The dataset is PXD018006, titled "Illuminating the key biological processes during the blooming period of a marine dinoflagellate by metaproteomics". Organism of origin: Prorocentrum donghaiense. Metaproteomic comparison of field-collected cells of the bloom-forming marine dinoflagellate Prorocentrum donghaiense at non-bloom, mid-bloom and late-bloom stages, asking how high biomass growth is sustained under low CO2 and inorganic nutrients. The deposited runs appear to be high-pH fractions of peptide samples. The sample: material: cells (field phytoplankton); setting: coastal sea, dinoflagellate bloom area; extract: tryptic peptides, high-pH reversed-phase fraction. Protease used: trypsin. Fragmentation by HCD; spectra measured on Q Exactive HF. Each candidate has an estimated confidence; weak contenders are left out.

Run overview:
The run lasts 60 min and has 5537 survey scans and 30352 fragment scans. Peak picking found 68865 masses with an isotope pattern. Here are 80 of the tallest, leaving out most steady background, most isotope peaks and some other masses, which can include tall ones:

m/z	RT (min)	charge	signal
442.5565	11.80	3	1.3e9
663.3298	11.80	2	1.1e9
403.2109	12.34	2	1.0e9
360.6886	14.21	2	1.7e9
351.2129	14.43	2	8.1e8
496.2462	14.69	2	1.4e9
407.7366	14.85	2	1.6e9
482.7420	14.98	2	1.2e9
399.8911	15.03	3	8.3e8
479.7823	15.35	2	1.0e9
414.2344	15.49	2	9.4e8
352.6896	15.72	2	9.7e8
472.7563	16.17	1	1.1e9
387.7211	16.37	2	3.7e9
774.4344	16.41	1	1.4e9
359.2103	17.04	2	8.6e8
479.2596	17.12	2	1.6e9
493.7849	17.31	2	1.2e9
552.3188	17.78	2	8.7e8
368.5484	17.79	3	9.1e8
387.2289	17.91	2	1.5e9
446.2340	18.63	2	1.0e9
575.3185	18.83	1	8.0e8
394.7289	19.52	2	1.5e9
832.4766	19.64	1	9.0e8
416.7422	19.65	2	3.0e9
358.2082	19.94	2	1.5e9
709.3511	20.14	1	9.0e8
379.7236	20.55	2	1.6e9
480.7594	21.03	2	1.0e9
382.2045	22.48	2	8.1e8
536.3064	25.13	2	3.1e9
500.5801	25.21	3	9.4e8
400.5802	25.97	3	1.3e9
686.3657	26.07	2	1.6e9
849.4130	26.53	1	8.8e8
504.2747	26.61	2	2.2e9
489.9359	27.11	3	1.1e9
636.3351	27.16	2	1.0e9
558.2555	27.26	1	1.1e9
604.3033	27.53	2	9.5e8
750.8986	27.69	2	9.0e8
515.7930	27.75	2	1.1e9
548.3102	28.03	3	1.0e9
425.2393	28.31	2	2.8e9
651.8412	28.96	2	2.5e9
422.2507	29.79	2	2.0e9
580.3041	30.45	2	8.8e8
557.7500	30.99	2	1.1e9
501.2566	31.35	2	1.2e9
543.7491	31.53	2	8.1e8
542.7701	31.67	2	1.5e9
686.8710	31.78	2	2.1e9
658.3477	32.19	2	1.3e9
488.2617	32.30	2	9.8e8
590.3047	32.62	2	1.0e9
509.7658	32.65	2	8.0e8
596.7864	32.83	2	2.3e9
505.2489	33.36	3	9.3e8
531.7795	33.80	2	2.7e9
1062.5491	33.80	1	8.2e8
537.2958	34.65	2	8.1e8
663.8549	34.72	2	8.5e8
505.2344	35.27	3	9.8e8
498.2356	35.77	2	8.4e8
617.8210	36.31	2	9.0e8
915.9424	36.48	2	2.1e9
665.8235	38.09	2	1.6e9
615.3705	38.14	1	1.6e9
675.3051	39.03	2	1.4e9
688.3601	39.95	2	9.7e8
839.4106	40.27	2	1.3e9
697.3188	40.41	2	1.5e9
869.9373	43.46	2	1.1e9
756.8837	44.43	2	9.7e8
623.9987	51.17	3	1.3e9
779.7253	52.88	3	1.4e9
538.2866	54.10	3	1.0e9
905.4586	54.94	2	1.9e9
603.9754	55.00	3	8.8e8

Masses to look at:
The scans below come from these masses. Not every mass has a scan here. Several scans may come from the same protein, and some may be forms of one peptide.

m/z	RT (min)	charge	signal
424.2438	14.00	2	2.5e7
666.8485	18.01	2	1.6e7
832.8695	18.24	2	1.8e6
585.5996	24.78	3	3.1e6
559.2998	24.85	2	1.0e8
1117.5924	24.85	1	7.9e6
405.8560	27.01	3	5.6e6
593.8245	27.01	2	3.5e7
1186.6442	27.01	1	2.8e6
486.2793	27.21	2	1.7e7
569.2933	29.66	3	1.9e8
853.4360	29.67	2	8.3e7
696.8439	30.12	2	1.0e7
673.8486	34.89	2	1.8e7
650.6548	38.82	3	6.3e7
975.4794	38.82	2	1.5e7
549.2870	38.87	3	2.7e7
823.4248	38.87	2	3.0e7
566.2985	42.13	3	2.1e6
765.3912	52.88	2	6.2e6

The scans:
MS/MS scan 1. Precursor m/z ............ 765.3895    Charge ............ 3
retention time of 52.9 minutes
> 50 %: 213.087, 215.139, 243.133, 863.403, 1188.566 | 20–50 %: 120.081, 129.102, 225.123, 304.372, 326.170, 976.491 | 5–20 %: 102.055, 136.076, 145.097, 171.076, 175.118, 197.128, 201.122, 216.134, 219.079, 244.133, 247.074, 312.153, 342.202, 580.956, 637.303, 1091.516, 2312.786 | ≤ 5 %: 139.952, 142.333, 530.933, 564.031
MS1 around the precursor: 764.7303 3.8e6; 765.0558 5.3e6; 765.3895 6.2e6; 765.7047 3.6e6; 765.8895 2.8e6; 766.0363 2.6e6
Hits: no reliable match

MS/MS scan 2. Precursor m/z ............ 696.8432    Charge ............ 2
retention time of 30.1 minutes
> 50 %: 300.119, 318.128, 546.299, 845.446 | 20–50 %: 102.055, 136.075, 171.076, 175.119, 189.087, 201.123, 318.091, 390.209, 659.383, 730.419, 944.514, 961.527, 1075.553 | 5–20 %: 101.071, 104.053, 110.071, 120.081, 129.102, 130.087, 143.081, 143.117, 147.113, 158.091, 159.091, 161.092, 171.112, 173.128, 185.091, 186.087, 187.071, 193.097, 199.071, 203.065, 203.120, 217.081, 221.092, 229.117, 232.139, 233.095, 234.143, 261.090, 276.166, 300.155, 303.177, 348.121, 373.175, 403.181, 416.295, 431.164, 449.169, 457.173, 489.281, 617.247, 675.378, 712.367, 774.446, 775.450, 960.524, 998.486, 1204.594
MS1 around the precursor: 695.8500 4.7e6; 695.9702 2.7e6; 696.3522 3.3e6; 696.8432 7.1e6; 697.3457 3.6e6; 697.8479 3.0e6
Hits: none found

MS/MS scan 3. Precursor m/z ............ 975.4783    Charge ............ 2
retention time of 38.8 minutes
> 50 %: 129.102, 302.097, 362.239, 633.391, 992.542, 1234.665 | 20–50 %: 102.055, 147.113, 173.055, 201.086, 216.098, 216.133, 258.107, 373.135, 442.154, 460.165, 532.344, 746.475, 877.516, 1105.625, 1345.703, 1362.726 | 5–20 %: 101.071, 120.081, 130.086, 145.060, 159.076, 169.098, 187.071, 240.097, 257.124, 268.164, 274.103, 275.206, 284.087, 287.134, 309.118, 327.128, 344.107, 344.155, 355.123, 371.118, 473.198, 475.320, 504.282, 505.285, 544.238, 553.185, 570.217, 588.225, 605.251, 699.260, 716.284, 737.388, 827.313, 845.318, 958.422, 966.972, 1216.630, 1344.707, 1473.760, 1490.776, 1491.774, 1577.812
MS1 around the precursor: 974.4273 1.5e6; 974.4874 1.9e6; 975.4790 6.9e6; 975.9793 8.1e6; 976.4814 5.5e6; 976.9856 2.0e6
Hits:
1. DGEASQQEIDMLTGLSKK	99%
Fragment assignments:
  101.071 immonium Q
  102.055 immonium E
  129.102 y1-H2O
  130.086 y1-NH3
  145.060 a2
  147.113 y1
  159.076 internal AS
  173.055 b2
  187.071 internal GE
  201.086 internal EA
  216.098 internal SQ
  216.133 internal SK
  240.097 internal QE-H2O
  257.124 internal QQ
  258.107 internal QE
  274.103 a3
  275.206 y2
  284.087 b3-H2O
  287.134 internal ASQ
  302.097 b3
  344.155 internal SQQ
  355.123 b4-H2O
  362.239 y3
  373.135 b4
  442.154 b5-H2O
  460.165 b5
  473.198 internal SQQE
  475.320 y4
  532.344 y5
  570.217 b6-H2O
  588.225 b6
  633.391 y6
  699.260 b7-NH3
  716.284 b7
  737.388 y13-NH3++
  746.475 y7
  827.313 b8-H2O
  845.318 b8
  877.516 y8
  992.542 y9
  1105.625 y10
  1234.665 y11
  1344.707 y12-H2O
  1345.703 y12-NH3
  1362.726 y12
  1473.760 y13-NH3
  1490.776 y13
  1491.774 y13 13C
  1577.812 y14

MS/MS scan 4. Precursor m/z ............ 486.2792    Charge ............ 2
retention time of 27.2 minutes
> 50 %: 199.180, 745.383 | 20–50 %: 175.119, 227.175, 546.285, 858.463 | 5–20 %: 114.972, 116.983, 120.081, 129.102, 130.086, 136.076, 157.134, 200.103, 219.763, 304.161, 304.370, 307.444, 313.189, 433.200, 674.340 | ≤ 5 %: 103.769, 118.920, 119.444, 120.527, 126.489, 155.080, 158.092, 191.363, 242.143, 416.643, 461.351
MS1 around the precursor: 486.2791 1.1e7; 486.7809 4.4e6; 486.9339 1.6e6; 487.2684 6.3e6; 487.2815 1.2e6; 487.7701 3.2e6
Hits:
1. LLAQLEER	99%
Fragment assignments:
  158.092 y1-NH3
  175.119 y1
  199.180 a2
  200.103 internal AQ
  227.175 b2
  304.161 y2
  313.189 internal LAQ
  433.200 y3
  546.285 y4
  674.340 y5
  745.383 y6
  858.463 y7

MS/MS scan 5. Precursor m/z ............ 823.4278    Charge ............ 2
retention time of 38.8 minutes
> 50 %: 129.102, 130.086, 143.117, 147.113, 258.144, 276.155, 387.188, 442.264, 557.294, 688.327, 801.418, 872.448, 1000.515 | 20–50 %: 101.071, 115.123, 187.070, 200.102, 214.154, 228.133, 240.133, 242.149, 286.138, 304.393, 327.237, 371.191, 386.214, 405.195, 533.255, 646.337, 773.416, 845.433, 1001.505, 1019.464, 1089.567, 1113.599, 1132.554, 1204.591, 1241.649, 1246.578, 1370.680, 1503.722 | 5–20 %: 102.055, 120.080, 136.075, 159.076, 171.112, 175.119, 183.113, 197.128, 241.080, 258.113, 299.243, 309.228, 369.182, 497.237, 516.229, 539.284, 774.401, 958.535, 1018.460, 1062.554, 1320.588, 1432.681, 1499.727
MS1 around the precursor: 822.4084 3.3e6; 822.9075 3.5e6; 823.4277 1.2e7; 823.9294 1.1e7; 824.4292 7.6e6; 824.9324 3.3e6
Hits:
1. K(+14.02)AIDDMIAQLQEEK	90%
Fragment assignments:
  101.071 immonium Q
  102.055 immonium E
  115.123 a1
  129.102 y1-H2O
  130.086 y1-NH3
  147.113 y1
  197.128 b2-NH3
  200.102 internal AQ
  214.154 b2
  242.149 internal QL
  258.144 y2-H2O
  276.155 y2
  299.243 a3
  309.228 b3-H2O
  327.237 b3
  371.191 internal LQE
  387.188 y3-H2O
  405.195 y3
  442.264 b4
  516.229 y4-NH3
  533.255 y4
  539.284 b5-H2O
  557.294 b5
  646.337 y5
  688.327 b6
  773.416 a7
  774.401 y6
  801.418 b7
  845.433 y7
  872.448 b8
  958.535 y8
  1000.515 b9
  1089.567 y9
  1113.599 b10
  1204.591 y10
  1241.649 b11
  1370.680 b12
  1432.681 y12
  1499.727 b13
  1503.722 y13

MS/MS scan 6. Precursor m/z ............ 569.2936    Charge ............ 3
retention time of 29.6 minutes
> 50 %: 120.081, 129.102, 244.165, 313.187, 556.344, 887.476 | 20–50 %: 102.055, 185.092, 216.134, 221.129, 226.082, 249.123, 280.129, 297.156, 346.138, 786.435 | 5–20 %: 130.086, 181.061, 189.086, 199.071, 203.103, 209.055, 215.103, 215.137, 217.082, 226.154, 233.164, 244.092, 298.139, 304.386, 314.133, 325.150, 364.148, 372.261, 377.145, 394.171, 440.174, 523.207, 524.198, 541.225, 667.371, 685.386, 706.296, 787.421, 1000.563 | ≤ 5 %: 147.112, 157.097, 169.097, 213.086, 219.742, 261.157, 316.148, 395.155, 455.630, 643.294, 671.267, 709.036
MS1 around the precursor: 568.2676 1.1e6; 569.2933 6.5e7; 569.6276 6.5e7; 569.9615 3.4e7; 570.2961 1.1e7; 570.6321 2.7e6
Hits: not identified

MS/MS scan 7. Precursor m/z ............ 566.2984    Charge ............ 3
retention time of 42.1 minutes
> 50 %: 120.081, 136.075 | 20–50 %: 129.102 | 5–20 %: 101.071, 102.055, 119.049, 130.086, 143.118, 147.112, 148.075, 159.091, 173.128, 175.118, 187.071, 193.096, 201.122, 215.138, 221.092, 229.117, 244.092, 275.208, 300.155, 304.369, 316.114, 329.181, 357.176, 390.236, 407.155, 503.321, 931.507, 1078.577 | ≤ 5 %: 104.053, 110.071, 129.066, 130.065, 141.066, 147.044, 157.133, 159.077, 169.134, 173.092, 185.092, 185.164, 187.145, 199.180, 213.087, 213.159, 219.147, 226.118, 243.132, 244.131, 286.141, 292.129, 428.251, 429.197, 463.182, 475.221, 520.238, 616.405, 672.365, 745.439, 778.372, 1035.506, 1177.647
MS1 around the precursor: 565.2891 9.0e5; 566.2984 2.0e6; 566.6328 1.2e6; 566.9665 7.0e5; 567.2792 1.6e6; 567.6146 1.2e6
Hits:
1. YGADLVFGEEIIDKK	99%
Fragment assignments:
  101.071 internal GA-CO
  102.055 immonium E
  120.081 immonium F
  129.066 internal GA
  129.102 y1-H2O
  130.086 y1-NH3
  136.075 immonium Y
  147.112 y1
  159.077 internal AD-CO
  185.164 internal LV-CO
  187.071 internal AD
  193.096 a2
  201.122 internal DL-CO
  213.159 internal LV
  215.138 internal EI-CO
  221.092 b2
  229.117 internal DL
  243.132 internal EI
  244.092 internal GAD
  244.131 internal DK
  275.208 y2
  292.129 b3
  300.155 internal ADL
  316.114 internal GEE
  357.176 internal GADL
  390.236 y3
  407.155 b4
  429.197 internal GEEI
  463.182 internal FGEE
  503.321 y4
  520.238 b5
  616.405 y5
  745.439 y6
  931.507 y8
  1078.577 y9
  1177.647 y10

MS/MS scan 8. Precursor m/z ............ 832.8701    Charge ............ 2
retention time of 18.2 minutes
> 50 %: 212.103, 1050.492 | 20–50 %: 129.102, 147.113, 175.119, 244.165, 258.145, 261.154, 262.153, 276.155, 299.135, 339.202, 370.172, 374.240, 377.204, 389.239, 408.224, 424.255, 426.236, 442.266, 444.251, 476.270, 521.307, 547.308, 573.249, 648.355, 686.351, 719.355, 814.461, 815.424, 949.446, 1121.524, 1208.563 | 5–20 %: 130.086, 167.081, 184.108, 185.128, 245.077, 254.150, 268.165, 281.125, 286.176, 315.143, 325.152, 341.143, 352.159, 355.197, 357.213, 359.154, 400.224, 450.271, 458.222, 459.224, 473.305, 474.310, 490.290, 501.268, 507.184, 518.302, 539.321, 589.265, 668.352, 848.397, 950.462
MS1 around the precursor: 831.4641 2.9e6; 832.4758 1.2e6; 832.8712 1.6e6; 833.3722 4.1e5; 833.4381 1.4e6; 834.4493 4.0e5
Hits:
1. EDPNSATTENDLTEK isolated at M+1	99%
Fragment assignments:
  129.102 y1-H2O
  130.086 y1-NH3
  147.113 y1
  245.077 b2
  258.145 y2-H2O
  276.155 y2
  281.125 internal PNS-H2O
  299.135 internal PNS
  370.172 internal PNSA
  377.204 y3
  490.290 y4
  719.355 y6
  848.397 y7
  949.446 y8
  1050.492 y9
  1121.524 y10
  1208.563 y11

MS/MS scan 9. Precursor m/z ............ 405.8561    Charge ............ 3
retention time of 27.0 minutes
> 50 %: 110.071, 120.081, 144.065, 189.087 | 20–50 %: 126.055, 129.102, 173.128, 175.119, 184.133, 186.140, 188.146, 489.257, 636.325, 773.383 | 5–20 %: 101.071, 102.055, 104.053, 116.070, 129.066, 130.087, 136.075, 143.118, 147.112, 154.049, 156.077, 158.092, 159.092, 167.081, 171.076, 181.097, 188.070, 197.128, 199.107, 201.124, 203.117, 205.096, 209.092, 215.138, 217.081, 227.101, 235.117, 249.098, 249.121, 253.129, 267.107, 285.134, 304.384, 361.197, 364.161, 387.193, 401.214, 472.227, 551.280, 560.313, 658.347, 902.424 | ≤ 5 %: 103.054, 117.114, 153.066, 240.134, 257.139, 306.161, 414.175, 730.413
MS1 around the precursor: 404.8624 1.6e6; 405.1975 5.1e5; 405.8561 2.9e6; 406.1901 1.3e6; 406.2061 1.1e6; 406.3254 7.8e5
Hits:
1. DTPEHFQWR	99%
Fragment assignments:
  101.071 immonium Q
  102.055 immonium E
  110.071 immonium H
  120.081 immonium F
  158.092 y1-NH3
  159.092 immonium W
  175.119 y1
  181.097 internal TP-H2O
  189.087 a2
  199.107 internal TP
  209.092 internal PE-H2O
  217.081 b2
  227.101 internal PE
  249.098 internal EH-H2O
  257.139 internal HF-CO
  267.107 internal EH
  285.134 internal HF
  361.197 y2
  364.161 internal PEH
  387.193 y5++
  414.175 internal EHF
  472.227 y3-NH3
  489.257 y3
  636.325 y4
  773.383 y5
  902.424 y6

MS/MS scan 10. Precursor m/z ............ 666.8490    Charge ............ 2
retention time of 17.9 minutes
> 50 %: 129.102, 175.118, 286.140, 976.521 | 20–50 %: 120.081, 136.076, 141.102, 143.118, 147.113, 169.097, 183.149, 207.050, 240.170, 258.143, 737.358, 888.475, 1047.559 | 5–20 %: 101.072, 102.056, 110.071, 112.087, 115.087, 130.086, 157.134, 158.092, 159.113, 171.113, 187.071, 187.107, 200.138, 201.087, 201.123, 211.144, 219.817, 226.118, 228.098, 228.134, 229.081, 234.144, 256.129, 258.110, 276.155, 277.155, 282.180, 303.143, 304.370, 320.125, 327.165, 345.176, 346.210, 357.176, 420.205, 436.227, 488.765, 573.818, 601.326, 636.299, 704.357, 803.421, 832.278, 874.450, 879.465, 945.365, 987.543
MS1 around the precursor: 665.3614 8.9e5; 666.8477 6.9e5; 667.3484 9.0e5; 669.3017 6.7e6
Hits:
1. ADVAPK(+14.02)TAENFR	90%
Fragment assignments:
  102.056 immonium E
  112.087 immonium R-NH3
  120.081 immonium F
  158.092 y1-NH3
  175.118 y1
  187.071 b2
  258.143 a3
  286.140 b3
  357.176 b4
  436.227 y3
  488.765 y8++
  573.818 y10++
  737.358 y6
  879.465 y7
  976.521 y8
  1047.559 y9

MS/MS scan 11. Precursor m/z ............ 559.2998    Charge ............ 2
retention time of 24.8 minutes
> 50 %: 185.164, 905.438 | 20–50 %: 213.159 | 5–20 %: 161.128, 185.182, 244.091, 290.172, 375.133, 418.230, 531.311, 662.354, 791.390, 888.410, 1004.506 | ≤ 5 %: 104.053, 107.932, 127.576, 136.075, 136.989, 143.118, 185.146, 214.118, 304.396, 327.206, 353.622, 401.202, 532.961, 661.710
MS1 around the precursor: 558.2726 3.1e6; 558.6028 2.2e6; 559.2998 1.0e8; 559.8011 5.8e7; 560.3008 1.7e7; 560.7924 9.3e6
Hits:
1. LVNEMIQEK(+14.02)	85%
Fragment assignments:
  104.053 immonium M
  143.118 y1-H2O
  161.128 y1
  185.164 a2
  213.159 b2
  214.118 internal VN
  244.091 internal NE
  290.172 y2
  327.206 b3
  375.133 internal NEM
  401.202 y3-NH3
  418.230 y3
  531.311 y4
  662.354 y5
  791.390 y6
  888.410 y7-NH3
  905.438 y7
  1004.506 y8

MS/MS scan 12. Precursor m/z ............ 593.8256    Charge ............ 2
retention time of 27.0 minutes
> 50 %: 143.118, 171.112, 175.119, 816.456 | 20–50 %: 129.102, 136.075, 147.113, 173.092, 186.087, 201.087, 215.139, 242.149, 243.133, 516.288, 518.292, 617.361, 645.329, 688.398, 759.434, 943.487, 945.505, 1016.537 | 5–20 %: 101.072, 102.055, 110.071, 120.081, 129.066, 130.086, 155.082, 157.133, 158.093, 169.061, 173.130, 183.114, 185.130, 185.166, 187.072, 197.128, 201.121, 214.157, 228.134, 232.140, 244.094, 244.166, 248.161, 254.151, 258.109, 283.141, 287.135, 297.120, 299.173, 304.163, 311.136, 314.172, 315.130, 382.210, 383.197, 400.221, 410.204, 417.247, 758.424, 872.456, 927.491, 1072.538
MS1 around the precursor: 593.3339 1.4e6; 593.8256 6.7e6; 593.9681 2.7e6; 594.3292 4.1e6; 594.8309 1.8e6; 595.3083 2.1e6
Hits:
1. GLAEGAAVTIER	99%
Fragment assignments:
  101.072 internal GA-CO
  102.055 immonium E
  129.066 internal GA
  143.118 a2
  157.133 internal LA-CO
  158.093 y1-NH3
  169.061 internal EG-H2O
  171.112 b2
  173.092 internal AE-CO
  173.130 internal VT-CO
  175.119 y1
  183.114 internal VT-H2O
  185.130 internal LA
  187.072 internal EG
  197.128 internal TI-H2O
  201.087 internal AE
  201.121 internal VT
  214.157 a3
  215.139 internal TI
  242.149 b3
  243.133 internal IE
  258.109 internal AEG
  287.135 y2-NH3
  299.173 internal GAAV
  304.163 y2
  314.172 internal LAE
  400.221 y3-NH3
  410.204 b5-H2O
  417.247 y3
  518.292 y4
  617.361 y5
  688.398 y6
  759.434 y7
  816.456 y8
  927.491 y9-H2O
  945.505 y9
  1016.537 y10

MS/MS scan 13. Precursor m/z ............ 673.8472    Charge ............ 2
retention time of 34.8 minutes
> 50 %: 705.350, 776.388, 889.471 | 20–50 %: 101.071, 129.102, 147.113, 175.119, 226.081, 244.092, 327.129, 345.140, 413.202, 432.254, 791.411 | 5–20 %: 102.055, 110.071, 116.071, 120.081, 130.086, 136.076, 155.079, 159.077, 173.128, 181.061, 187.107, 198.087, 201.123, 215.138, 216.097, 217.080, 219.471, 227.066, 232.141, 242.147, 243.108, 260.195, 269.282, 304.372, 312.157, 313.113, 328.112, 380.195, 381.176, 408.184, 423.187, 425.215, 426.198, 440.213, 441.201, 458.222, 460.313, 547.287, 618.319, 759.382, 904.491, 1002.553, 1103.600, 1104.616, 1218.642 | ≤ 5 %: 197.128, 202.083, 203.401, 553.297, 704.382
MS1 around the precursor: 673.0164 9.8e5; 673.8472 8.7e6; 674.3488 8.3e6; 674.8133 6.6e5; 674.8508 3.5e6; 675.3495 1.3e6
Hits:
1. QDTLLASADSLGR	99%
Fragment assignments:
  101.071 a1
  159.077 internal AS
  173.128 internal SL-CO
  175.119 y1
  197.128 internal TL-H2O
  201.123 internal SL
  215.138 internal TL
  216.097 a2
  217.080 internal DT
  226.081 b2-H2O
  227.066 b2-NH3
  232.141 y2
  244.092 b2
  327.129 b3-H2O
  328.112 b3-NH3
  345.140 b3
  432.254 y4
  440.213 b4-H2O
  441.201 b4-NH3
  458.222 b4
  547.287 y5
  553.297 b5-H2O
  618.319 y6
  705.350 y7
  776.388 y8
  889.471 y9
  1002.553 y10
  1103.600 y11
  1218.642 y12

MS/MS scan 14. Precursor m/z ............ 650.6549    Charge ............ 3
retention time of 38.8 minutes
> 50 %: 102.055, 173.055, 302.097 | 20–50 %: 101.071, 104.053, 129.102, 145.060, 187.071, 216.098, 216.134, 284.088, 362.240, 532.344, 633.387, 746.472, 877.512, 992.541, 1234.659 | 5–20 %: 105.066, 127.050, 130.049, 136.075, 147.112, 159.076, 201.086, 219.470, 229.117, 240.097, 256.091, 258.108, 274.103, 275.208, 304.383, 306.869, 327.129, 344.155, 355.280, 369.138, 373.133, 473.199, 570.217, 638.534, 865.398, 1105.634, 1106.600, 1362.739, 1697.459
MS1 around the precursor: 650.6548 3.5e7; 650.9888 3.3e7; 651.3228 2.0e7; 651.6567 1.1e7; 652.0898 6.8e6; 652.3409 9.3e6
The same neutral mass as scan 3, in a different charge state and at about the same time. Shared peaks include that scan's y5, y6, y7, y8, y9, y10, y11 and y12.
Hits:
1. DGEASQQEIDMLTGLSKK	99%
Fragment assignments:
  101.071 immonium Q
  102.055 immonium E
  104.053 immonium M
  129.102 y1-H2O
  145.060 a2
  147.112 y1
  159.076 internal AS
  173.055 b2
  187.071 internal GE
  201.086 internal EA
  216.098 internal SQ
  216.134 internal SK
  229.117 internal ID
  240.097 internal QE-H2O
  258.108 internal QE
  274.103 a3
  275.208 y2
  284.088 b3-H2O
  302.097 b3
  344.155 internal SQQ
  362.240 y3
  373.133 b4
  473.199 internal SQQE
  532.344 y5
  570.217 b6-H2O
  633.387 y6
  746.472 y7
  877.512 y8
  992.541 y9
  1105.634 y10
  1234.659 y11
  1362.739 y12

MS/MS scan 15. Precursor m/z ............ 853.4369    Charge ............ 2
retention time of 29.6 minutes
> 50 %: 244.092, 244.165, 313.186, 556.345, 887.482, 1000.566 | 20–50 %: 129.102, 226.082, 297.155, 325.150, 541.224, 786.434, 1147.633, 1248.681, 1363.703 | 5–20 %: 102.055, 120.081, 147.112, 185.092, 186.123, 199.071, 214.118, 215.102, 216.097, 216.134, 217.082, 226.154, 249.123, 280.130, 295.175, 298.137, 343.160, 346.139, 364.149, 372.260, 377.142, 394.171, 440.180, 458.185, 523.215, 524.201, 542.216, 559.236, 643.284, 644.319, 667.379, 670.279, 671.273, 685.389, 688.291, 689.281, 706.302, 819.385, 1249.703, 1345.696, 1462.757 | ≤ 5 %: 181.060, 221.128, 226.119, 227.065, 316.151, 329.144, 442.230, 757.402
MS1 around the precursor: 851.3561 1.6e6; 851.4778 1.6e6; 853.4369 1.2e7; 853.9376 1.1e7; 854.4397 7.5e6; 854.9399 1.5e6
Hits: unidentified

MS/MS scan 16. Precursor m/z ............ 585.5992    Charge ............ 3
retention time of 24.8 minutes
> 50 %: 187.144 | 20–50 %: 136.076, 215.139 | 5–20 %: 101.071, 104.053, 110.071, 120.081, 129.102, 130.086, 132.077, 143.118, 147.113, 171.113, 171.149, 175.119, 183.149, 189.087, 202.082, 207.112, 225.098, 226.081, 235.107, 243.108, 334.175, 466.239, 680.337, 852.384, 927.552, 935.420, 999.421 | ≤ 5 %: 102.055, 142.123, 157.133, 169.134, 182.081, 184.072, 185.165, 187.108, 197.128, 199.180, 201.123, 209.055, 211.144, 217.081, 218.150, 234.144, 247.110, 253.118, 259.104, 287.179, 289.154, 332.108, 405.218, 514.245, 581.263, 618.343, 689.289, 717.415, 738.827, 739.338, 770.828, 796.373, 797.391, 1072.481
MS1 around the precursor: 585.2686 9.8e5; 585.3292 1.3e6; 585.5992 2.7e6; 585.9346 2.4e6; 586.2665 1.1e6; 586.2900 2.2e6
Hits:
1. TIVSMSHM(+15.99)GDVDQYR	95%
Fragment assignments:
  101.071 immonium Q
  104.053 immonium M
  110.071 immonium H
  136.076 immonium Y
  175.119 y1
  187.108 internal VS
  187.144 a2
  197.128 b2-H2O
  215.139 b2
  225.098 internal SH
  466.239 y3
  581.263 y4
  680.337 y5
  738.827 y13-CH4SO++
  770.828 y13++
  852.384 y7
  935.420 y8-CH4SO
  999.421 y8
  1072.481 y9-CH4SO

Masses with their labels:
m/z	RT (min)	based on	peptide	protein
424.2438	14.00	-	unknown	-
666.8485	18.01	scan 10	ADVAPK(+14.02)TAENFR	Peptidyl-prolyl cis-trans isomerase (A0ABN9QIH5)
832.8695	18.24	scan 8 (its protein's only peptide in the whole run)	EDPNSATTENDLTEK isolated at M+1	60S ribosomal protein L3 (A0ABN9Q1V9) (rests on one peptide)
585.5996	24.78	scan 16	TIVSMSHM(+15.99)GDVDQYR	Sodium-dependent phosphate transport protein 2B (A0ABN9UHN2)
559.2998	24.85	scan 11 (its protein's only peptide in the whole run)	LVNEMIQEK(+14.02)	K Homology domain-containing protein (A0ABN9W5Z4) (rests on one peptide)
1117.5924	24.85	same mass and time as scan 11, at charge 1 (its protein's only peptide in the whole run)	LVNEMIQEK(+14.02)	K Homology domain-containing protein (A0ABN9W5Z4) (rests on one peptide)
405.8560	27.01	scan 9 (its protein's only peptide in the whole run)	DTPEHFQWR	Protein DPCD (A0ABN9QQ30) (rests on one peptide)
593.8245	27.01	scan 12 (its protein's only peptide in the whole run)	GLAEGAAVTIER	SCP domain-containing protein (A0ABN9XS67) (rests on one peptide)
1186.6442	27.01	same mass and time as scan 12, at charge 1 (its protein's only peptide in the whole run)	GLAEGAAVTIER	SCP domain-containing protein (A0ABN9XS67) (rests on one peptide)
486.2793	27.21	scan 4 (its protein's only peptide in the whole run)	LLAQLEER	Uncharacterized protein (A0ABN9UVK7) (rests on one peptide)
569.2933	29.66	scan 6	unknown	-
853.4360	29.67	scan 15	unknown	-
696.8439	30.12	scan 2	unknown	-
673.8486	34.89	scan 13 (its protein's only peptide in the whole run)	QDTLLASADSLGR	Uncharacterized protein (A0ABN9Q7Z7) (rests on one peptide)
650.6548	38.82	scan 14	DGEASQQEIDMLTGLSKK	Thioredoxin domain-containing protein (A0ABN9X3G2)
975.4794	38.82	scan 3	DGEASQQEIDMLTGLSKK	Thioredoxin domain-containing protein (A0ABN9X3G2)
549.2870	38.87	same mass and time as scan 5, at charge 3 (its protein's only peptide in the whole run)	K(+14.02)AIDDMIAQLQEEK	Uncharacterized protein (A0ABN9PK03) (rests on one peptide)
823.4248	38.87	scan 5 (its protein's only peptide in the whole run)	K(+14.02)AIDDMIAQLQEEK	Uncharacterized protein (A0ABN9PK03) (rests on one peptide)
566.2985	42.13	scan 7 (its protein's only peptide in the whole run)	YGADLVFGEEIIDKK	DUS-like FMN-binding domain-containing protein (A0ABN9RGD6) (rests on one peptide)
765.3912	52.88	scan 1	unknown	-